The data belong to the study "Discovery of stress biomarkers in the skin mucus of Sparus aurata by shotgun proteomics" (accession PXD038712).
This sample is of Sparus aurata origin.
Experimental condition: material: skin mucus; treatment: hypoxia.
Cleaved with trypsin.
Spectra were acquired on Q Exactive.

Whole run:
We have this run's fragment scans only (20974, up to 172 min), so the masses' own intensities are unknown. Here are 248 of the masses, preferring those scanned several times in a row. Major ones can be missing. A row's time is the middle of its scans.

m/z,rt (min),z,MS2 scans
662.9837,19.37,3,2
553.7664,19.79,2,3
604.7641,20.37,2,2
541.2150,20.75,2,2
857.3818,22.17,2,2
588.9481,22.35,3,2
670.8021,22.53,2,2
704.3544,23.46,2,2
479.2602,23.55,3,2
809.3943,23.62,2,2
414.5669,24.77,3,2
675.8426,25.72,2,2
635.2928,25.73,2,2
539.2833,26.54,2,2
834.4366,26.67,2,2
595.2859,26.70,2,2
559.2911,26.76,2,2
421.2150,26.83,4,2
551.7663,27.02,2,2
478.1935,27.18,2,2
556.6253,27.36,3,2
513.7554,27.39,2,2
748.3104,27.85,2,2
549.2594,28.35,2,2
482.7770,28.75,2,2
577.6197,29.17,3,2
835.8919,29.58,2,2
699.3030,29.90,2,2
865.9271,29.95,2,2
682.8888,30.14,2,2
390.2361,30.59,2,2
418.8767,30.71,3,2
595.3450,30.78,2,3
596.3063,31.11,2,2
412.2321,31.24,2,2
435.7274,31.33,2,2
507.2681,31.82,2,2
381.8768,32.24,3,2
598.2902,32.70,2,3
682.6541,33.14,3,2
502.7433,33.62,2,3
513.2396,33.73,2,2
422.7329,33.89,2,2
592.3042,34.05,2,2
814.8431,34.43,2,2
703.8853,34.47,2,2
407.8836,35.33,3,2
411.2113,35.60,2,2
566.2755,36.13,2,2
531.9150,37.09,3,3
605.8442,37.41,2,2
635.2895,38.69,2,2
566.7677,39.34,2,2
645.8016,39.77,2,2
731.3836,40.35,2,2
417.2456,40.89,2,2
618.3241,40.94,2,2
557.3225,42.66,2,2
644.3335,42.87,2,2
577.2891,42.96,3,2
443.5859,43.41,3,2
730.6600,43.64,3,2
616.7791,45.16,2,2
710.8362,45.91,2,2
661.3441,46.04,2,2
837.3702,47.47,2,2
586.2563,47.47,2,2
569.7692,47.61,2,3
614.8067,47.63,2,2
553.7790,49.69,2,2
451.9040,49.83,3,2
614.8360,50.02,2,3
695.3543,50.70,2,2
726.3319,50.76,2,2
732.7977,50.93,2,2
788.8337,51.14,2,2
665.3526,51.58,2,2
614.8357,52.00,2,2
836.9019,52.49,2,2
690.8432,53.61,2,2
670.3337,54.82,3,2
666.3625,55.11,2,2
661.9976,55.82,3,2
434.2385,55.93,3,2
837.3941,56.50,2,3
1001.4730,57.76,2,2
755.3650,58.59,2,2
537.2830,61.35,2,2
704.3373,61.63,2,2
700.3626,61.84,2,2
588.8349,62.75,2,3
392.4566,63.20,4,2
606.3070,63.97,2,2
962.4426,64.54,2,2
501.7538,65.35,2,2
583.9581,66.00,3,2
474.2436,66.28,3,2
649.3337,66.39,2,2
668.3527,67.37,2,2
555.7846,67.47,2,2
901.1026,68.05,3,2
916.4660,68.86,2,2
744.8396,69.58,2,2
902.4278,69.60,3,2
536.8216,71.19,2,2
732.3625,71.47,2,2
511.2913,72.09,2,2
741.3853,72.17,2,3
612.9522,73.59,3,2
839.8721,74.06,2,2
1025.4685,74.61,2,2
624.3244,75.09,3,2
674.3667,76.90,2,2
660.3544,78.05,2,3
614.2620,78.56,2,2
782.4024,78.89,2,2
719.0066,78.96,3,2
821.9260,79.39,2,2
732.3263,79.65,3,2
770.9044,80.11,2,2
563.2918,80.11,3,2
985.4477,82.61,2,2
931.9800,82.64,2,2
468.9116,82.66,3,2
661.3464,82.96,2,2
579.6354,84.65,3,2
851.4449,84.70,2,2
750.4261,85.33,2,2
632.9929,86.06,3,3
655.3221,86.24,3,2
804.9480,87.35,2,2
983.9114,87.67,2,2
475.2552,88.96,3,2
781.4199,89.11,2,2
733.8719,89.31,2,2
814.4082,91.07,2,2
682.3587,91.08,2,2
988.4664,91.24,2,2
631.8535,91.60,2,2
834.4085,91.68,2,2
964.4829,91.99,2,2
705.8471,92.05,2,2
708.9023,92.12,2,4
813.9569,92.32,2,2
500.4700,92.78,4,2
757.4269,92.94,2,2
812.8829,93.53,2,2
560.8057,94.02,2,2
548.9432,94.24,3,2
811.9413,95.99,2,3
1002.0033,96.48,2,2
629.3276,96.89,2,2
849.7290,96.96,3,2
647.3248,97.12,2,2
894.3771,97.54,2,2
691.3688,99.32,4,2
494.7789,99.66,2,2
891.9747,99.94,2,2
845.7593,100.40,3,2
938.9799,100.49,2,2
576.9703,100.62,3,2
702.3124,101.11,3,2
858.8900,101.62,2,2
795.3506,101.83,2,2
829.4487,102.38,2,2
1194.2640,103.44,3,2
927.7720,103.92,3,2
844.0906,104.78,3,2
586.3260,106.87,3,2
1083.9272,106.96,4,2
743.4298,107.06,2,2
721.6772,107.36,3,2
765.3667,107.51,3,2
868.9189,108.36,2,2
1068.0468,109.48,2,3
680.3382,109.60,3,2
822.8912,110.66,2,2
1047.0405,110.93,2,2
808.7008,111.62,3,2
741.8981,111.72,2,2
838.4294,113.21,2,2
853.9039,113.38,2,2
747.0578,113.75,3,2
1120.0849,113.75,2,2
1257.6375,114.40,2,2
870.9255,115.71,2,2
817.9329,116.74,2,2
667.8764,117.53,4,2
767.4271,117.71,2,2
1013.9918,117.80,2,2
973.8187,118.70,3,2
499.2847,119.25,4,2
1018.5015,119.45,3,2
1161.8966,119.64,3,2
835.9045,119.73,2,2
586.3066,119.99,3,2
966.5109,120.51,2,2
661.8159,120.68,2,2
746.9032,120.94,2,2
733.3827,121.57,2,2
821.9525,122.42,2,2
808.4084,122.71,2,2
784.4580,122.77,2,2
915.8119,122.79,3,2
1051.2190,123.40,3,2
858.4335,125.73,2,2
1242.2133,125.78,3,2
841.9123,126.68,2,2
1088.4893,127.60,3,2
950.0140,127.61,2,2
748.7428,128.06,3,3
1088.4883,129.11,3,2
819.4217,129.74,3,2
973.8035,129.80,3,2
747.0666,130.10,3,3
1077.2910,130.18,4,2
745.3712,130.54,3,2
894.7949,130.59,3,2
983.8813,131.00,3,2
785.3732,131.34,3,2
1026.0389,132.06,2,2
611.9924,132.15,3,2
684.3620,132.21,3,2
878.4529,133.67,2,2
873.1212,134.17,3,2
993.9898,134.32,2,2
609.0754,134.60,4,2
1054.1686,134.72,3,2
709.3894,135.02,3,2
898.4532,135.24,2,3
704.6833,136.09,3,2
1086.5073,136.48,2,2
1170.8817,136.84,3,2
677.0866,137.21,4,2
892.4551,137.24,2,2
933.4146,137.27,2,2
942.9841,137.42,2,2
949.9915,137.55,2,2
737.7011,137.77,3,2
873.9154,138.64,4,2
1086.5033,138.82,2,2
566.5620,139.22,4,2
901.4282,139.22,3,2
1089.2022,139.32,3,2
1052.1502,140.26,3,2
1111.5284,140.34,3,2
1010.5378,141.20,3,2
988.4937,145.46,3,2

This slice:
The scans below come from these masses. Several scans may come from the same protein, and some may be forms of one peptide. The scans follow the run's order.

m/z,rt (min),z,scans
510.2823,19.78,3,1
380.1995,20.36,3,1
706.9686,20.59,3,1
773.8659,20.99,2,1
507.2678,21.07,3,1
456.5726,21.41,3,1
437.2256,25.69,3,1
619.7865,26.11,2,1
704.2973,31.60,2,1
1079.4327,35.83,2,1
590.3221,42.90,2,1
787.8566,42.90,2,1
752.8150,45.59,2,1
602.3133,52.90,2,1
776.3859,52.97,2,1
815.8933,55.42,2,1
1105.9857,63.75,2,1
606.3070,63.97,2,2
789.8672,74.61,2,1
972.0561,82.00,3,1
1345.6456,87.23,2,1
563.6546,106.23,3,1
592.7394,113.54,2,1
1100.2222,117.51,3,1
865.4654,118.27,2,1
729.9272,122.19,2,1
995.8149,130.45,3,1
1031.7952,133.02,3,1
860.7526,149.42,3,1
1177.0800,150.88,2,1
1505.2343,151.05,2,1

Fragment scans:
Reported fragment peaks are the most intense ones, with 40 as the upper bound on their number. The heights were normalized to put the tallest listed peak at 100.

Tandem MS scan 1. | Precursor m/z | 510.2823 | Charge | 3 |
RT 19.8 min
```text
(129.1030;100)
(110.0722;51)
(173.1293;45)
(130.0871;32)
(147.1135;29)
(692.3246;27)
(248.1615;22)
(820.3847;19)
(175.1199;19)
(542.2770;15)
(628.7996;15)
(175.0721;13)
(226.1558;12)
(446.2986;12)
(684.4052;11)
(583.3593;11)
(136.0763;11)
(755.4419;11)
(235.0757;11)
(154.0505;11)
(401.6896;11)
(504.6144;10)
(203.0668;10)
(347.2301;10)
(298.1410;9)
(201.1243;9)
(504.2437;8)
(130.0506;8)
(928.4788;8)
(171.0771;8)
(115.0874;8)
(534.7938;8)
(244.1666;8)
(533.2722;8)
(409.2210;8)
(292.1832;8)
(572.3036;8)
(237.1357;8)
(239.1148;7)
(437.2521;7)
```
Candidates, best first:
* DSIKQTTATHVVTK (prob. 99%)
Peaks accounted for:
H immonium: 110.0722
y1-H2O+: 129.1030
y1-NH3+: 130.0871
y1+: 147.1135
int SI-CO: 173.1293
a2+: 175.0721
int SI: 201.1243
b2+: 203.0668
int HV: 237.1357
int TH: 239.1148
y2+: 248.1615
y5++: 292.1832
b3-H2O+: 298.1410
y3+: 347.2301
int ATHV: 409.2210
int THVV: 437.2521
y4+: 446.2986
b10-H2O++: 533.2722
y10-NH3++: 534.7938
b10++: 542.2770
b5+: 572.3036
y5+: 583.3593
y6+: 684.4052
y7+: 755.4419
b9-H2O+: 928.4788

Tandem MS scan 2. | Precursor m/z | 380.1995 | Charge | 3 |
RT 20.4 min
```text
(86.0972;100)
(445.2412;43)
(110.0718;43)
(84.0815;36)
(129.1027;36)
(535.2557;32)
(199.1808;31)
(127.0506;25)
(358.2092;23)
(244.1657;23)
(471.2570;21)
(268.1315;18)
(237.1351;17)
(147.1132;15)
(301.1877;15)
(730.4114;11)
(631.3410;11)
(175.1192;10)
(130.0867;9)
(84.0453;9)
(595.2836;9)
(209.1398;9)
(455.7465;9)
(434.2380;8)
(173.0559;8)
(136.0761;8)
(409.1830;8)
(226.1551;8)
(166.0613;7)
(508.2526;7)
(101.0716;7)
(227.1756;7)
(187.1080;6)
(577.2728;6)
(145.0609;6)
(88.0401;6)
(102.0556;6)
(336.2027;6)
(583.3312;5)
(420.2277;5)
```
Candidates, best first:
* GDVHVSVSGGPK (prob. 99%)
Peaks accounted for:
K-NH3 immonium: 84.0815
D immonium: 88.0401
H immonium: 110.0718
y1-H2O+: 129.1027
y1-NH3+: 130.0867
a2+: 145.0609
y1+: 147.1132
b2+: 173.0559
y2-H2O+: 226.1551
y2+: 244.1657
y3+: 301.1877
int VHV: 336.2027
y4+: 358.2092
b4+: 409.1830
y9++: 434.2380
y5+: 445.2412
b5+: 508.2526
b6-H2O+: 577.2728
b6+: 595.2836
y7+: 631.3410
y8+: 730.4114

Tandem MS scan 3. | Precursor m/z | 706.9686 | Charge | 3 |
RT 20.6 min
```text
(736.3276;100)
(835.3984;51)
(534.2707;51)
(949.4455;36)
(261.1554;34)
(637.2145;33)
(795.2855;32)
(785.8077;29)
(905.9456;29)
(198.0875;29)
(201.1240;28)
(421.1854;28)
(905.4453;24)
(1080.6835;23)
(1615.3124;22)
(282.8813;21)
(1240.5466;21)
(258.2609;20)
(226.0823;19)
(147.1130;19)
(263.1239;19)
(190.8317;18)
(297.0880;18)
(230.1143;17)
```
Candidates, best first:
* ENC(+57.02)NHASTQQNVSDLC(+57.02)NK (prob. 90%)
Peaks accounted for:
y1+: 147.1130
b2-H2O+: 226.0823
int TQ: 230.1143
y2+: 261.1554
y3+: 421.1854
y4+: 534.2707
b5-H2O+: 637.2145
y6+: 736.3276
b7-H2O+: 795.2855
y7+: 835.3984
y8+: 949.4455

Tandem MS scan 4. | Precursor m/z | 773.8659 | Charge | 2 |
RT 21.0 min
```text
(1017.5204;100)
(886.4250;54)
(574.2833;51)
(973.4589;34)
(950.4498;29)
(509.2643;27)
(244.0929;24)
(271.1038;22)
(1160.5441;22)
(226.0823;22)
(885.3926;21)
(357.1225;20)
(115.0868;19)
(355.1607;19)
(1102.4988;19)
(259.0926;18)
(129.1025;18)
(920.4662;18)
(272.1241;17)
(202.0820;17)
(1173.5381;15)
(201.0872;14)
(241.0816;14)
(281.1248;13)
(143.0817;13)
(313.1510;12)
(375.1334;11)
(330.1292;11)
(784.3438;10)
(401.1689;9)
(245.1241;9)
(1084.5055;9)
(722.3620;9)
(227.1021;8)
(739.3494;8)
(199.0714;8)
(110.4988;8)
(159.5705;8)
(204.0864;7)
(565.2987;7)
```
Candidates, best first:
* AAEEEPPTTSVNSSK (prob. 90%)
Peaks accounted for:
a2+: 115.0868
y1-H2O+: 129.1025
b2+: 143.0817
b3+: 272.1241
int AEE: 330.1292
b4+: 401.1689
y10++: 509.2643
y7+: 722.3620
y9+: 920.4662
y10+: 1017.5204
Likely co-fragmented peptide: ENMAESPNTPNTDK (2+), giving b2+ 244.0929, b3+ 375.1334, y5+ 574.2833, y8+ 886.4250, y9+ 973.4589, y10+ 1102.4988, y11+ 1173.5381

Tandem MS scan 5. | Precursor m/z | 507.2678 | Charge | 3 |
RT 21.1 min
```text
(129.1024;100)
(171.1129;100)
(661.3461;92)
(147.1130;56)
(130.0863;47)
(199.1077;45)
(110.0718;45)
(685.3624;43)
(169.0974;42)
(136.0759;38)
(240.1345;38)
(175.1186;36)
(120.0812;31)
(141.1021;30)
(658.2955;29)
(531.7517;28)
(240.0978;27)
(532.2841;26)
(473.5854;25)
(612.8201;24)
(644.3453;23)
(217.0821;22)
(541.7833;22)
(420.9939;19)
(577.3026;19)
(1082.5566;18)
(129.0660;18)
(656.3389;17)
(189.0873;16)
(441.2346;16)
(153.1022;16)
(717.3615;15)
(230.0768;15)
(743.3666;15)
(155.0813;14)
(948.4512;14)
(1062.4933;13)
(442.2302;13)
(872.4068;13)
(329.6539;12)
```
Candidates, best first:
* TPPAAPDRNPENIK (prob. 90%)
Peaks accounted for:
y1-H2O+: 129.1024
y1-NH3+: 130.0863
y1+: 147.1130
a2+: 171.1129
b2+: 199.1077
int PAA: 240.1345
y12+++: 441.2346
y13+++: 473.5854
y9++: 541.7833
y10++: 577.3026
y11++: 612.8201
y12++: 661.3461
y9+: 1082.5566

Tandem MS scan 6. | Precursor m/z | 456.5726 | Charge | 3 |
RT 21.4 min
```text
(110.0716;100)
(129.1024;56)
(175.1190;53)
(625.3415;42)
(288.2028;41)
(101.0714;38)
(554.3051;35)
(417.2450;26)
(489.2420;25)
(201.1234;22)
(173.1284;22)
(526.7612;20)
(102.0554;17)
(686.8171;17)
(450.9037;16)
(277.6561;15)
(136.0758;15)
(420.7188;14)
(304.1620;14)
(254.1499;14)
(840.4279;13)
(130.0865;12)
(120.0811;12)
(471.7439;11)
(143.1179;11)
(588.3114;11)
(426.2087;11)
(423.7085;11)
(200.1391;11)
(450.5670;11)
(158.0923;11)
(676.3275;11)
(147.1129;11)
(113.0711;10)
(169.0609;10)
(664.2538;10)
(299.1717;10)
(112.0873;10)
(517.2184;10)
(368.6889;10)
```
Candidates, best first:
* QGLQTSQAHLER (prob. 99%)
Peaks accounted for:
a1+: 101.0714
E immonium: 102.0554
H immonium: 110.0716
R-NH3 immonium: 112.0873
a2+: 158.0923
b2-NH3+: 169.0609
y1+: 175.1190
y4++: 277.6561
b3+: 299.1717
y2+: 304.1620
y6-NH3++: 368.6889
y3+: 417.2450
y7++: 420.7188
prec-H2O+++: 450.5670
prec-H2O+++ iso1: 450.9037
y9-NH3++: 526.7612
y4+: 554.3051
y5+: 625.3415
y7+: 840.4279

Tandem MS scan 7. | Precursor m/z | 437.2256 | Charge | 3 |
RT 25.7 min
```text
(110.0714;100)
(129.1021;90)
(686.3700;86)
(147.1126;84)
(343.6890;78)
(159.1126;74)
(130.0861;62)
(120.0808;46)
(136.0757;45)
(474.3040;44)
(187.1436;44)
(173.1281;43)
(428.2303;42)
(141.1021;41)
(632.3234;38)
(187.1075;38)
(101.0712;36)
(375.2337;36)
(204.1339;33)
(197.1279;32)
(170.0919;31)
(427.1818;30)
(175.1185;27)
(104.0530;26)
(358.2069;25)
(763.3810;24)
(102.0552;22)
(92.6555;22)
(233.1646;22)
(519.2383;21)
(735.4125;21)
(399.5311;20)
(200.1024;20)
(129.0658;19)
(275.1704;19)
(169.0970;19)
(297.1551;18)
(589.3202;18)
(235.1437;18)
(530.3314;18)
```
Candidates, best first:
* LPAQFGGGHSPNK (prob. 60%)
Peaks accounted for:
Q immonium: 101.0712
H immonium: 110.0714
F immonium: 120.0808
y1-H2O+: 129.1021
y1-NH3+: 130.0861
y1+: 147.1126
int PAQ: 297.1551
y3+: 358.2069
y12+++: 399.5311

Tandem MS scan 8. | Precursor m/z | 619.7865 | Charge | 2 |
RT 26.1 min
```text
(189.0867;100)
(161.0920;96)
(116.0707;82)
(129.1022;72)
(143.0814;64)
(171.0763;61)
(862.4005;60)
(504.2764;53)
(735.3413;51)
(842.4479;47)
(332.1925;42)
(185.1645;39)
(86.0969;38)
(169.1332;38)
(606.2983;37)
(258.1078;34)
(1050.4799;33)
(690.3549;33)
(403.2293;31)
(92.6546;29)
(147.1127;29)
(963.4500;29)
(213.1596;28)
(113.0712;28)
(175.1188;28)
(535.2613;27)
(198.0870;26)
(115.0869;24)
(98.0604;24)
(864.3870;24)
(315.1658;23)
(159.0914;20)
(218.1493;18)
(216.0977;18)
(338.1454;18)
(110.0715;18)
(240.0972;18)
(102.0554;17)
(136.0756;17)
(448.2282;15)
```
Candidates, best first:
* STSTGDWTANAK (prob. 99%)
Peaks accounted for:
y1-H2O+: 129.1022
y1+: 147.1127
W immonium: 159.0914
a2+: 161.0920
b2-H2O+: 171.0763
b2+: 189.0867
y2+: 218.1493
b3-H2O+: 258.1078
y3-NH3+: 315.1658
y3+: 332.1925
y4+: 403.2293
y5+: 504.2764
y6+: 690.3549
y8+: 862.4005
y9+: 963.4500
y10+: 1050.4799

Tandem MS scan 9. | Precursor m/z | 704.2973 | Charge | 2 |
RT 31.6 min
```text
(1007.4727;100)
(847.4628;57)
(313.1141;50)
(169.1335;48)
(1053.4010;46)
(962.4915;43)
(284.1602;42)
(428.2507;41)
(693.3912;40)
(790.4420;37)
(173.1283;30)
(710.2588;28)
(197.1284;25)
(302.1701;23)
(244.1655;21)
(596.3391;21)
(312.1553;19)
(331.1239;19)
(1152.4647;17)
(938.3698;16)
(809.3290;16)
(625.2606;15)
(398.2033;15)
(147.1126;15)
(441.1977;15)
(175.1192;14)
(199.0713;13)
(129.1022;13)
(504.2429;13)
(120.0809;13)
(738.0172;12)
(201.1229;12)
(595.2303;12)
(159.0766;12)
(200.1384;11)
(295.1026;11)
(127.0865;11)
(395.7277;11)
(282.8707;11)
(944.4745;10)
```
Candidates, best first:
* GTPVDEVDQC(+57.02)C(+57.02)K (prob. 99%)
Peaks accounted for:
y1-H2O+: 129.1022
y1+: 147.1126
b2+: 159.0766
y4+: 595.2303
y10++: 625.2606
y5+: 710.2588
y6+: 809.3290
y7+: 938.3698
y8+: 1053.4010
y9+: 1152.4647

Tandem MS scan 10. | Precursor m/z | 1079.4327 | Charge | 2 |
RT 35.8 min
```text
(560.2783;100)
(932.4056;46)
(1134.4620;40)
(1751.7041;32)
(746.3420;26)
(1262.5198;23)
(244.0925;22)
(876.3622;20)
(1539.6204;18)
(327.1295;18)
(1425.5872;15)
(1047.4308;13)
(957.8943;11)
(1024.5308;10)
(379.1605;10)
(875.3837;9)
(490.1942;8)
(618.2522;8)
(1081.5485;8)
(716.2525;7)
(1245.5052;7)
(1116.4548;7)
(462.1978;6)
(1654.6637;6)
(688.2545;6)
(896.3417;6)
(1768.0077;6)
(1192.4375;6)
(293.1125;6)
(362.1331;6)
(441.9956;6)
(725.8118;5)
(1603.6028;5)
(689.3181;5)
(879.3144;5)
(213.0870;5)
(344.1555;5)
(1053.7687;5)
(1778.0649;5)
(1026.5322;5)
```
Candidates, best first:
* GGEYPDNYQSDGEGEPGSGSR (prob. 99%)
Peaks accounted for:
int PD: 213.0870
b3+: 244.0925
int EY: 293.1125
int PDN: 327.1295
int YQS: 379.1605
int YPDN: 490.1942
y6+: 560.2783
int PDNYQ: 618.2522
y7+: 689.3181
b7-NH3+: 716.2525
y8+: 746.3420
y9+: 875.3837
y17++: 876.3622
b8-NH3+: 879.3144
b8+: 896.3417
y10+: 932.4056
y18++: 957.8943
y11+: 1047.4308
y12-H2O+: 1116.4548
y12+: 1134.4620
y13-NH3+: 1245.5052
y13+: 1262.5198
y14+: 1425.5872
y15+: 1539.6204
y16+: 1654.6637
y17+: 1751.7041

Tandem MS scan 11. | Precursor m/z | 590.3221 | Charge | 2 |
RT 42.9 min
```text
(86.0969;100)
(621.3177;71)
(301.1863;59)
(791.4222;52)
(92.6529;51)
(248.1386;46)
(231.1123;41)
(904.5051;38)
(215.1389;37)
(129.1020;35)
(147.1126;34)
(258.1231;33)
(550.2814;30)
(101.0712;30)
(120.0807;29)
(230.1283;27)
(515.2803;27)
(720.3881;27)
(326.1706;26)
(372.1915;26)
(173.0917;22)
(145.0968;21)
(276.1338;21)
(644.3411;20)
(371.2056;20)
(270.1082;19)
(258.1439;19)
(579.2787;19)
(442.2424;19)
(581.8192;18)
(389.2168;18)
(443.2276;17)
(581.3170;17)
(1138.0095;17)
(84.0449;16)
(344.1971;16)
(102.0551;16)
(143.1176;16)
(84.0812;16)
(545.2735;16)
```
Candidates, best first:
* QFLAVASTSQK (prob. 99%)
Peaks accounted for:
Q-NH3 immonium: 84.0449
K-NH3 immonium: 84.0812
L/I immonium: 86.0969
a1+: 101.0712
F immonium: 120.0807
y1-H2O+: 129.1020
y1+: 147.1126
a2+: 248.1386
b2-H2O+: 258.1231
y2-NH3+: 258.1439
b2+: 276.1338
b3-H2O+: 371.2056
b3-NH3+: 372.1915
b3+: 389.2168
b4-H2O+: 442.2424
b4-NH3+: 443.2276
y5+: 550.2814
prec-H2O++: 581.3170
prec-H2O++ iso1: 581.8192
y6+: 621.3177
y7+: 720.3881
y8+: 791.4222
y9+: 904.5051

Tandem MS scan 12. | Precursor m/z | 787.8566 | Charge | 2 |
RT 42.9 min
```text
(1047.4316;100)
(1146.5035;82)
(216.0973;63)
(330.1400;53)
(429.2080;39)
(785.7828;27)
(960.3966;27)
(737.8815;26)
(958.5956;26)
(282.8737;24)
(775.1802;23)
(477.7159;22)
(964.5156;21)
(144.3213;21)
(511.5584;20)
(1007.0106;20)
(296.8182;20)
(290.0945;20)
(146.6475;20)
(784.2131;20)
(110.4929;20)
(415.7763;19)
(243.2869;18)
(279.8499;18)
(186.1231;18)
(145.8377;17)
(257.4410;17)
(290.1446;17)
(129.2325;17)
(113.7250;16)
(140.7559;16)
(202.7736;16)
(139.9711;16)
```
Candidates, best first:
* TNNVVSYQYTDDR (prob. 99%)
Peaks accounted for:
b2+: 216.0973
y2+: 290.1446
b3+: 330.1400
b4+: 429.2080
y7+: 960.3966
y8+: 1047.4316
y9+: 1146.5035

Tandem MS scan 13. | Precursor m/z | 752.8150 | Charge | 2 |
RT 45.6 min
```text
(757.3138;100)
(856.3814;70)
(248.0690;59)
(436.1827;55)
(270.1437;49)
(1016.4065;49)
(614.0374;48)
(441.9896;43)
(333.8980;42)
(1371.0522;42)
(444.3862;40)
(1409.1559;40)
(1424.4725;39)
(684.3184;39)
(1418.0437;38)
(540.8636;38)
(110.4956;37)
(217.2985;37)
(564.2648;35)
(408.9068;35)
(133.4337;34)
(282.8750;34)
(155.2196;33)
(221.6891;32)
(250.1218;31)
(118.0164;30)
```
Candidates, best first:
* SC(+57.02)LQC(+57.02)VASYC(+57.02)EK (prob. 90%)
Peaks accounted for:
b2+: 248.0690
y3+: 436.1827
y6+: 757.3138
y7+: 856.3814
y8+: 1016.4065

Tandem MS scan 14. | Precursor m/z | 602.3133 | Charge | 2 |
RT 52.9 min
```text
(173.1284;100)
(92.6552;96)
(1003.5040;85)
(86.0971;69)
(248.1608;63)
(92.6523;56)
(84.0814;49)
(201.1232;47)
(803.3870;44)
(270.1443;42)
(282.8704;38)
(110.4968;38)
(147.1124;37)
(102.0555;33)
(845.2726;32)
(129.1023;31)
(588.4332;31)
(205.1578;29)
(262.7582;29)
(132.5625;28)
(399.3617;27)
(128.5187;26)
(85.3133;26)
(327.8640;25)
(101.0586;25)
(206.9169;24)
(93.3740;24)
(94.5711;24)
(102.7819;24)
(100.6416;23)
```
Candidates, best first:
* TVGQPTVTDGTK (prob. 90%)
Peaks accounted for:
K-NH3 immonium: 84.0814
y1-H2O+: 129.1023
y1+: 147.1124
a2+: 173.1284
b2+: 201.1232
y2+: 248.1608
y10+: 1003.5040

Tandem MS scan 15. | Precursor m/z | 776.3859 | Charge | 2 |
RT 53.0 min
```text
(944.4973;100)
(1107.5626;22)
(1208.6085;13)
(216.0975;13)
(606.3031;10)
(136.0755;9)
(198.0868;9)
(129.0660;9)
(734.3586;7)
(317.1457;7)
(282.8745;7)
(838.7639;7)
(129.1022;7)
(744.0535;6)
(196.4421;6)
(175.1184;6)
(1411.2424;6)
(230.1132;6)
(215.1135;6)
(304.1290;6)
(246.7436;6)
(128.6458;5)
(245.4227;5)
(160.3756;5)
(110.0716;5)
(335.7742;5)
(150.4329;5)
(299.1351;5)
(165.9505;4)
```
Candidates, best first:
* GASQTYPIQC(+57.02)SALR (prob. 99%)
Peaks accounted for:
b2+: 129.0660
Y immonium: 136.0755
y1+: 175.1184
b3-H2O+: 198.0868
b3+: 216.0975
int QT: 230.1132
int SQT-H2O: 299.1351
int SQT: 317.1457
y5+: 606.3031
y6+: 734.3586
y8+: 944.4973
y9+: 1107.5626
y10+: 1208.6085

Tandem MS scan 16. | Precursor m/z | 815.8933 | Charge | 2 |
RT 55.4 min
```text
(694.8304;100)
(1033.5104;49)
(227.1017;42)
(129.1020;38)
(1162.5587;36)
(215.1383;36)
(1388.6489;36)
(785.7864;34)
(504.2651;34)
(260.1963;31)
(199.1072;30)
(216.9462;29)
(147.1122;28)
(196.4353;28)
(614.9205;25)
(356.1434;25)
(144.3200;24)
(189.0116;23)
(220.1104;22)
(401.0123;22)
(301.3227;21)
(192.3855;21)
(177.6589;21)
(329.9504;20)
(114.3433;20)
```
Candidates, best first:
* LEPEESNSQLDELK (prob. 90%)
Peaks accounted for:
y1-H2O+: 129.1020
y1+: 147.1122
int EP-CO: 199.1072
a2+: 215.1383
int EP: 227.1017
y2+: 260.1963
int EPE: 356.1434
y4+: 504.2651
y12++: 694.8304
y9+: 1033.5104
y10+: 1162.5587
y12+: 1388.6489

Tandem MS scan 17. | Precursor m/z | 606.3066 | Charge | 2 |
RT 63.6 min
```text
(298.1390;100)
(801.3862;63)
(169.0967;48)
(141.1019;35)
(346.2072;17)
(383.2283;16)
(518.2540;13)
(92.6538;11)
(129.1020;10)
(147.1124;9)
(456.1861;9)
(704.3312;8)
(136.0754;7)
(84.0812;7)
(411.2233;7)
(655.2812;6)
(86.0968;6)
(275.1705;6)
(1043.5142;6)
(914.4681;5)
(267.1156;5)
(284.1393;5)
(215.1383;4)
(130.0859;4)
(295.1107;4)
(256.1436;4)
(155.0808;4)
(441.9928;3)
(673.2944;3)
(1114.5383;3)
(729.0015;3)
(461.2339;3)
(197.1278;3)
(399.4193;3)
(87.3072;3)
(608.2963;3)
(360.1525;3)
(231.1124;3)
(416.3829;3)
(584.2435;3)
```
Candidates, best first:
* PAEIPWGDAGAK (prob. 90%)
Peaks accounted for:
K-NH3 immonium: 84.0812
L/I immonium: 86.0968
y1-H2O+: 129.1020
y1-NH3+: 130.0859
a2+: 141.1019
y1+: 147.1124
b2+: 169.0967
int PW-CO: 256.1436
y3+: 275.1705
int PW: 284.1393
b3+: 298.1390
y4+: 346.2072
a4+: 383.2283
b4+: 411.2233
int PWGD: 456.1861
y5+: 461.2339
y6+: 518.2540
int PWGDAG: 584.2435
y7+: 704.3312
y8+: 801.3862
y9+: 914.4681
y10+: 1043.5142

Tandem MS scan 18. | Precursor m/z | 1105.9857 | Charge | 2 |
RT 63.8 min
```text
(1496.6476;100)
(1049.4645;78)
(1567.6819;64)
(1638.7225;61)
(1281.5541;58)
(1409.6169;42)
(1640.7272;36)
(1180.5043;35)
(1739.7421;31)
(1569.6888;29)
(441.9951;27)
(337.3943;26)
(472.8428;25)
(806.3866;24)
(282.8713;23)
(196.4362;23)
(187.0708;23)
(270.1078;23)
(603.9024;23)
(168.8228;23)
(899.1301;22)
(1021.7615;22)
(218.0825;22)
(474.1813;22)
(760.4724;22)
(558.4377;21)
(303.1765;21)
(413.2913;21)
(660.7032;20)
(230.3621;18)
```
Candidates, best first:
* VGEDATAASQTMSEC(+57.02)EAGLQR (prob. 90%)
Peaks accounted for:
int GE: 187.0708
y2+: 303.1765
y9+: 1049.4645
y10+: 1180.5043
y11+: 1281.5541
y12+: 1409.6169
y13+: 1496.6476
y14+: 1567.6819
y15+: 1638.7225

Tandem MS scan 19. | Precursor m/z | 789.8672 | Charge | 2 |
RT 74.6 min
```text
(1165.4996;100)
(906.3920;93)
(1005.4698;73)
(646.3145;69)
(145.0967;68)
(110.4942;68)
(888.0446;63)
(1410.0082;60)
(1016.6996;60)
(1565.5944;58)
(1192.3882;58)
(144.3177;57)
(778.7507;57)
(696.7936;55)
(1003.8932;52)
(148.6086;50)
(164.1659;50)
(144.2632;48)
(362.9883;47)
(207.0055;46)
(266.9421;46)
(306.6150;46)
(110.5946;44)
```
Candidates, best first:
* TALQC(+57.02)VMEVDEQR (prob. 90%)
Peaks accounted for:
a2+: 145.0967
y5+: 646.3145
y7+: 906.3920
y8+: 1005.4698
y9+: 1165.4996

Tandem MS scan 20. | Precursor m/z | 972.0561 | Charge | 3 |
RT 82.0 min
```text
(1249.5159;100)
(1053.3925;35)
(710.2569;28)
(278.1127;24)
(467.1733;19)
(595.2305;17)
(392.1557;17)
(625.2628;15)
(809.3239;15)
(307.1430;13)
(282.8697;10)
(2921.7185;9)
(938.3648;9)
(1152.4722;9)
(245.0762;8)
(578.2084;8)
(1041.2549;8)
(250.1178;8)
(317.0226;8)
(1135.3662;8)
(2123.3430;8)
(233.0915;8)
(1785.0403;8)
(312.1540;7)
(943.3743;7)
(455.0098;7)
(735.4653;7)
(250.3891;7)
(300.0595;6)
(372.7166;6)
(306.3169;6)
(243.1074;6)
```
Compared with scan 9, the neutral mass is about 1506.57 Da heavier. Shared peaks include that scan's y4+, y5+, y6+, y7+, y8+, y9+ and y10++.
Candidates, best first:
* YNNYGC(+57.02)YC(+57.02)GLGGQGTPVDEVDQC(+57.02)C(+57.02)K (prob. 90%)
Peaks accounted for:
int GGQ: 243.1074
int DE: 245.0762
a2+: 250.1178
b2+: 278.1127
y2+: 307.1430
int PVD: 312.1540
b3+: 392.1557
y3+: 467.1733
y4-NH3+: 578.2084
y4+: 595.2305
y10++: 625.2628
y5+: 710.2569
y6+: 809.3239
y7+: 938.3648
y8+: 1053.3925
b9-NH3+: 1135.3662
y9+: 1152.4722
y10+: 1249.5159

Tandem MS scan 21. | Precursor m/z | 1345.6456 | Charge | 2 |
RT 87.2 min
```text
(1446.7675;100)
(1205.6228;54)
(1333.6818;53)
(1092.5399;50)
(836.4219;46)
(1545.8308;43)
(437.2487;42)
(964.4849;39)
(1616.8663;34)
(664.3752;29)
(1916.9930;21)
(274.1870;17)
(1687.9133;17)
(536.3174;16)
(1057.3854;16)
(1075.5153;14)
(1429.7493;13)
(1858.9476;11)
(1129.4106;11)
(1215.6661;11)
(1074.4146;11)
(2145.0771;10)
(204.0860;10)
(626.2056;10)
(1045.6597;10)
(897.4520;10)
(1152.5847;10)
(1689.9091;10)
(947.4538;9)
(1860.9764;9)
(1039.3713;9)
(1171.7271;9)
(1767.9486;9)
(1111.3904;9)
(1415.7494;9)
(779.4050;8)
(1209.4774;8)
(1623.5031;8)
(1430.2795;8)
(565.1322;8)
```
Candidates, best first:
* TGSDNADNGGNAAVLQLQQGDQVYVR (prob. 99%)
Peaks accounted for:
y2+: 274.1870
y3+: 437.2487
y4+: 536.3174
y5+: 664.3752
y6+: 779.4050
y7+: 836.4219
y8-NH3+: 947.4538
y8+: 964.4849
b12-NH3+: 1057.3854
b12+: 1074.4146
y9-NH3+: 1075.5153
y9+: 1092.5399
y10+: 1205.6228
y11+: 1333.6818
y12-NH3+: 1429.7493
y12+: 1446.7675
y13+: 1545.8308
y14+: 1616.8663
y15+: 1687.9133
y20+: 2145.0771

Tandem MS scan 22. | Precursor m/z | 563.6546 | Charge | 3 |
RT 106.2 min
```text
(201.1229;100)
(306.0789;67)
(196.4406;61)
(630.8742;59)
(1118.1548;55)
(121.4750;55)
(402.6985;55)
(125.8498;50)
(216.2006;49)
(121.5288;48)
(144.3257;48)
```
Candidates, best first: no peptide assigned

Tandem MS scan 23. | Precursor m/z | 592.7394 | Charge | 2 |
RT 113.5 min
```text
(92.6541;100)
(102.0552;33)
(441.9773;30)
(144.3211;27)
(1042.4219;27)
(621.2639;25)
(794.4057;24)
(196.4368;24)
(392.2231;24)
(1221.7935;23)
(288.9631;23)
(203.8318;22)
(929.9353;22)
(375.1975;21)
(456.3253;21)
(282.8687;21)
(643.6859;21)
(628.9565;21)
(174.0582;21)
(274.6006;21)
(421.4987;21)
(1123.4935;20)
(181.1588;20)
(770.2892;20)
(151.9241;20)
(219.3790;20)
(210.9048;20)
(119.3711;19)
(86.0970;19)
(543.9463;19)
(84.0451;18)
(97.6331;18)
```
Candidates, best first: not identified

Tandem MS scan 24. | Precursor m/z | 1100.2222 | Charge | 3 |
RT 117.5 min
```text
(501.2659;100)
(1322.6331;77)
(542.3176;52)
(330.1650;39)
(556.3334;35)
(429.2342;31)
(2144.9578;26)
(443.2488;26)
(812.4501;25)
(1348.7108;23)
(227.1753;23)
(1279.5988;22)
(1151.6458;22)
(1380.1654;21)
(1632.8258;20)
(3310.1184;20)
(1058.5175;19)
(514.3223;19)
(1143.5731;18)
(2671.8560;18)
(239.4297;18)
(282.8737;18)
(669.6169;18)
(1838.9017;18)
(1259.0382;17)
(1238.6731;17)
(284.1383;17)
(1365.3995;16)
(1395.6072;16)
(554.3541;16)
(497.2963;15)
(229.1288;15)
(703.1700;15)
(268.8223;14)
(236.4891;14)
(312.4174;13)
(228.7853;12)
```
Candidates, best first:
* LVTDLIPWDAGTDNGVTYESPNKPTIPQEK (prob. 60%)
Peaks accounted for:
int TDL: 330.1650
b4+: 429.2342
int TDLI: 443.2488
y4+: 501.2659
a5+: 514.3223
b5+: 542.3176
y7+: 812.4501
y10+: 1151.6458
y11+: 1238.6731
y24++: 1322.6331

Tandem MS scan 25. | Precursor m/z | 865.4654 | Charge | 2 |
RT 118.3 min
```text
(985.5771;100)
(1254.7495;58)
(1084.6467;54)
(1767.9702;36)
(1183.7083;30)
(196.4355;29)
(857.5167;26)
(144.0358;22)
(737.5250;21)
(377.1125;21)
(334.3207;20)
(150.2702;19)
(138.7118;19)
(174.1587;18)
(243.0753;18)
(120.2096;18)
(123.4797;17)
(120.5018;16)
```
Candidates, best first:
* TC(+57.02)DVAVVGAGIVGLATAR (prob. 90%)
Peaks accounted for:
b3+: 377.1125
y9+: 857.5167
y11+: 985.5771
y12+: 1084.6467
y13+: 1183.7083
y14+: 1254.7495

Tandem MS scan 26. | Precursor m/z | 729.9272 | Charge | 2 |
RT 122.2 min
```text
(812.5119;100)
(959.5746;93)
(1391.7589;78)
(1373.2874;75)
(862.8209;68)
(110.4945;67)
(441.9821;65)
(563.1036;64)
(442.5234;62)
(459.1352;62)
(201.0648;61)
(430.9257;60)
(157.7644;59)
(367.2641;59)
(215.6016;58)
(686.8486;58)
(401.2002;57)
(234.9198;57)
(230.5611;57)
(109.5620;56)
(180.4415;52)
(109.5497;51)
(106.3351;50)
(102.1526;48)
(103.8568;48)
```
Candidates, best first:
* TGIEVFWRPLLK (prob. 90%)
Peaks accounted for:
b4+: 401.2002
y6+: 812.5119
y7+: 959.5746

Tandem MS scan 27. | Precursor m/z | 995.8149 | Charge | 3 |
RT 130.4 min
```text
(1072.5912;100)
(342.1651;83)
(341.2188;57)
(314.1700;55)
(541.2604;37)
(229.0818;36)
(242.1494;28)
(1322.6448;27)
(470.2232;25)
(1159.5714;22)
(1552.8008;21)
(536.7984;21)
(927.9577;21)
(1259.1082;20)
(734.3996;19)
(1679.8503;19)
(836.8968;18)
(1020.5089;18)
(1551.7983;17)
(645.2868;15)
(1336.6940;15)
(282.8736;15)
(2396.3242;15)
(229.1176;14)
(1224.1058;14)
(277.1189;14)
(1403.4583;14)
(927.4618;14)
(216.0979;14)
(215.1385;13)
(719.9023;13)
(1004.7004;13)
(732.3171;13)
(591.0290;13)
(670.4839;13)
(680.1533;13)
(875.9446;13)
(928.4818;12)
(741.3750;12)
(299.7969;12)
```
Candidates, best first:
* (+42.01)-ADLQAEFESVSSGASQTYPIQC(+57.02)SALRK (prob. 90%)
Peaks accounted for:
int SQ: 216.0979
b2+: 229.0818
int DL: 229.1176
int LQ: 242.1494
int EF: 277.1189
a3+: 314.1700
b3+: 342.1651
b4+: 470.2232
y9++: 536.7984
b5+: 541.2604
y6+: 734.3996
y17++: 927.4618
y17++ iso1: 927.9577
y19++: 1020.5089
y9+: 1072.5912
y24++: 1322.6448
y11+: 1336.6940
y13+: 1551.7983
y13+ iso1: 1552.8008
y15+: 1679.8503

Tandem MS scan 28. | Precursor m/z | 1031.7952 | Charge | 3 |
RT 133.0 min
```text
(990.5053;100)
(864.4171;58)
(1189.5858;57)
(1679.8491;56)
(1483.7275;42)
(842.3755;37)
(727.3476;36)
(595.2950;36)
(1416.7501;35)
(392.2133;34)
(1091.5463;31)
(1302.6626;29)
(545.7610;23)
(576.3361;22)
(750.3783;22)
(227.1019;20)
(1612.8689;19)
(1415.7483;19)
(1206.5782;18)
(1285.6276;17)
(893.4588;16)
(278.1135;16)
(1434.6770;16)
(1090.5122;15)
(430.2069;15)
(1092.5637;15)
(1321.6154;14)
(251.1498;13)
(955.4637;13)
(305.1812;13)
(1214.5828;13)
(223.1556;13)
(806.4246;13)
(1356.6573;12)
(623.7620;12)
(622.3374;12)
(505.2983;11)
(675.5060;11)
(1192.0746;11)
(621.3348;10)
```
Candidates, best first:
* YNNDDSLGIAFMGNFNNDTPSTEALSSAK (prob. 90%)
Peaks accounted for:
b2+: 278.1135
y3+: 305.1812
y4+: 392.2133
y5+: 505.2983
y6+: 576.3361
y8+: 806.4246
y9+: 893.4588
y10+: 990.5053
y11+: 1091.5463
y12+: 1206.5782
y14+: 1434.6770
Likely co-fragmented peptide: HIADLAENPEVILPVPAFNVINGGSHAGNK (3+), giving b2+ 251.1498, b6+ 621.3348, y8+ 727.3476, b7+ 750.3783, b8+ 864.4171, b10+ 1090.5122, b11+ 1189.5858, b12+ 1302.6626, b13+ 1415.7483

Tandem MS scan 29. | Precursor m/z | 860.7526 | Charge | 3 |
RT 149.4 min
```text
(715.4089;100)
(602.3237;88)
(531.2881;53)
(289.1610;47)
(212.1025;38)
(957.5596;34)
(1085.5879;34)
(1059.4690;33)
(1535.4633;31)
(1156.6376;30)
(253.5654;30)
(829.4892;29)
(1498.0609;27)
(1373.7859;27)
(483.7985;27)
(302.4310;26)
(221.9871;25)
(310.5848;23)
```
Candidates, best first:
* PNM(+15.99)SDLGQSLYAMAEQLIALENR (prob. 70%)
* PNMSDLGQSLYAM(+15.99)AEQLIALENR (prob. 15%)
Peaks accounted for, taking the likeliest candidate:
b2+: 212.1025
y2+: 289.1610
y4+: 531.2881
y5+: 602.3237
y6+: 715.4089
b10+: 1059.4690
y9+: 1085.5879
y10+: 1156.6376

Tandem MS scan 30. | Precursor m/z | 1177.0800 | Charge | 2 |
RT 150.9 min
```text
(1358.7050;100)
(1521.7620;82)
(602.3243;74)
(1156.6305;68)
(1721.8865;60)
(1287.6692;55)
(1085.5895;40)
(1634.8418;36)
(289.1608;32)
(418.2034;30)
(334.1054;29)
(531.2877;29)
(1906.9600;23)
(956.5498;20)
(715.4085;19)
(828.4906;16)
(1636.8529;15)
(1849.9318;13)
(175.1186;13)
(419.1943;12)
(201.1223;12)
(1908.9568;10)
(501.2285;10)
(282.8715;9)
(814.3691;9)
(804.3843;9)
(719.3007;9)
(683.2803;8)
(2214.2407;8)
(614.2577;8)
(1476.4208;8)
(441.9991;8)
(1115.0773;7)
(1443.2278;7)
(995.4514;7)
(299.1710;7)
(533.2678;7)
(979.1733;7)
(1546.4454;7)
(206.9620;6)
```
Candidates, best first:
* MSDLGQSLYAMAEQLIALENR (prob. 99%)
Peaks accounted for:
y1+: 175.1186
int SL: 201.1223
y2+: 289.1608
int LGQ: 299.1710
b3+: 334.1054
y3+: 418.2034
y4+: 531.2877
y5+: 602.3243
b6-H2O+: 614.2577
y6+: 715.4085
b7+: 719.3007
b8-H2O+: 814.3691
y7+: 828.4906
y8+: 956.5498
b9+: 995.4514
y9+: 1085.5895
y10+: 1156.6305
y11+: 1287.6692
y12+: 1358.7050
y13+: 1521.7620
y14+: 1634.8418
y15+: 1721.8865
y16+: 1849.9318
y17+: 1906.9600

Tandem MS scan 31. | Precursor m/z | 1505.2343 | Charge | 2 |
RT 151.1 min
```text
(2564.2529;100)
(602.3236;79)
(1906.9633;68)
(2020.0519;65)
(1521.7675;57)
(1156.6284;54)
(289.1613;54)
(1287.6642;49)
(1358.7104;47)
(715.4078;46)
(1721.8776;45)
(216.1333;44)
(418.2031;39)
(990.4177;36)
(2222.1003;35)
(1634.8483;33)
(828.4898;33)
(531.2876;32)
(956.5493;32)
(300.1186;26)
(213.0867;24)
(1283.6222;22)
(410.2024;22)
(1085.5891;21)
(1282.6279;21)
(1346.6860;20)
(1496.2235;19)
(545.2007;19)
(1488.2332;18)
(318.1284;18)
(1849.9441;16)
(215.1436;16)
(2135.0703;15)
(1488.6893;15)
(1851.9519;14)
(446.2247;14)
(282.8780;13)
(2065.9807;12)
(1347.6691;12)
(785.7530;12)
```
Relative to scan 30, the neutral mass is about 656.31 Da heavier. Shared peaks include scan 30's y10+, y11+, y12+, y13+, y14+, y15+, y16+ and y17+. Moved by the same mass: scan 30's b3+ to 990.4177 (b9+ here).
Candidates, best first:
* (+42.01)-STSKPNMSDLGQSLYAMAEQLIALENR (prob. 99%)
Peaks accounted for:
b2-H2O+: 213.0867
int SK: 216.1333
y2+: 289.1613
b3-H2O+: 300.1186
b3+: 318.1284
y3+: 418.2031
b4+: 446.2247
y4+: 531.2876
int PNMSD: 545.2007
y5+: 602.3236
y6+: 715.4078
y7+: 828.4898
y8+: 956.5493
b9+: 990.4177
y9+: 1085.5891
y10+: 1156.6284
y23++: 1282.6279
y11+: 1287.6642
y12+: 1358.7104
b14+: 1488.6893
prec-H2O++: 1496.2235
y13+: 1521.7675
y14+: 1634.8483
y15+: 1721.8776
y16+: 1849.9441
y17+: 1906.9633
y18+: 2020.0519
y19+: 2135.0703
y20+: 2222.1003
y23+: 2564.2529

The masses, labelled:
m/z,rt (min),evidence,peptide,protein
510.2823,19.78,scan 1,DSIKQTTATHVVTK,B30.2/SPRY domain-containing protein (A0A671WVN1)
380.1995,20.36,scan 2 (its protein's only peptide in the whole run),GDVHVSVSGGPK,shbg (rests on one peptide)
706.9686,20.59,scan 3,ENC(+57.02)NHASTQQNVSDLC(+57.02)NK,Eukaryotic translation initiation factor 2-alpha kinase 2 (A0A671VI25)
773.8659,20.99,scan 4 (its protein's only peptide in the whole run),AAEEEPPTTSVNSSK,RBM5 (rests on one peptide)
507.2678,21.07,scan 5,TPPAAPDRNPENIK,Neural cell adhesion molecule L1-like protein (A0A671VY04)
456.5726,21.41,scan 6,QGLQTSQAHLER,GAPVD1
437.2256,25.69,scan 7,LPAQFGGGHSPNK (uncertain),"CD2AP, if the peptide is right"
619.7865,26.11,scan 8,STSTGDWTANAK,MARS1
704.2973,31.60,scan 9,GTPVDEVDQC(+57.02)C(+57.02)K,Phospholipase A2 (A0A671U4Y5)
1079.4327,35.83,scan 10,GGEYPDNYQSDGEGEPGSGSR,YBX1
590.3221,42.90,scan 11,QFLAVASTSQK,a variant or close relative of CAP1
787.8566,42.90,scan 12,TNNVVSYQYTDDR,C-C motif chemokine (A0A671WZE2)
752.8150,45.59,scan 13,SC(+57.02)LQC(+57.02)VASYC(+57.02)EK,a variant or close relative of Tripartite motif-containing protein 16-like (A0A671U8V9)
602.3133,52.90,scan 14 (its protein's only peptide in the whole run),TVGQPTVTDGTK,CCDC88A (rests on one peptide)
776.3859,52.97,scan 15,GASQTYPIQC(+57.02)SALR,eif5a2
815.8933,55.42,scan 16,LEPEESNSQLDELK,CD2AP
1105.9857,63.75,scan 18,VGEDATAASQTMSEC(+57.02)EAGLQR,c7a
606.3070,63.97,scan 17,PAEIPWGDAGAK,GAPDHS
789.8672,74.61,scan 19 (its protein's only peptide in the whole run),TALQC(+57.02)VMEVDEQR,ABCF2 (rests on one peptide)
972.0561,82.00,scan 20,YNNYGC(+57.02)YC(+57.02)GLGGQGTPVDEVDQC(+57.02)C(+57.02)K,Phospholipase A2 (A0A671U4Y5)
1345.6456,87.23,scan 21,TGSDNADNGGNAAVLQLQQGDQVYVR,Complement C1q-like protein 4 (A0A671VX03)
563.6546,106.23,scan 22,unlabelled,-
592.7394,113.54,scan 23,unlabelled,-
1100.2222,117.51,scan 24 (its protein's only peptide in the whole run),LVTDLIPWDAGTDNGVTYESPNKPTIPQEK (uncertain),"SPON1, if the peptide is right (rests on one peptide)"
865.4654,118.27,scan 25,TC(+57.02)DVAVVGAGIVGLATAR,L2HGDH
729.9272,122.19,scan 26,TGIEVFWRPLLK,NAGA
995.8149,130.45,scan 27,(+42.01)-ADLQAEFESVSSGASQTYPIQC(+57.02)SALRK,eif5a2
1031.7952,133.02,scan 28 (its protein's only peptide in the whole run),YNNDDSLGIAFMGNFNNDTPSTEALSSAK,pglyrp5 (rests on one peptide)
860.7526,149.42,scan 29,PNM(+15.99)SDLGQSLYAMAEQLIALENR (site uncertain),Complement C1q-like protein 4 (A0A671W0Q7)
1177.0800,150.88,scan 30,MSDLGQSLYAMAEQLIALENR,Complement C1q-like protein 4 (A0A671W0Q7)
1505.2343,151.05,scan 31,(+42.01)-STSKPNMSDLGQSLYAMAEQLIALENR,Complement C1q-like protein 4 (A0A671W0Q7)

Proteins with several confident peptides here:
- Scans 9 and 20: 2 peptides of Phospholipase A2 (LOC115582201, A0A671U4Y5). These scans cover residues 46-70 of its 149 residues.
- Scans 15 and 27: 2 peptides of Eukaryotic translation initiation factor 5A (eif5a2, A0A671YTM4). These scans cover residues 2-28 of its 154 residues.
- Scans 29, 30 and 31: 3 peptides of Complement C1q-like protein 4 (LOC115589657, A0A671W0Q7). These scans cover residues 2-28 of its 175 residues.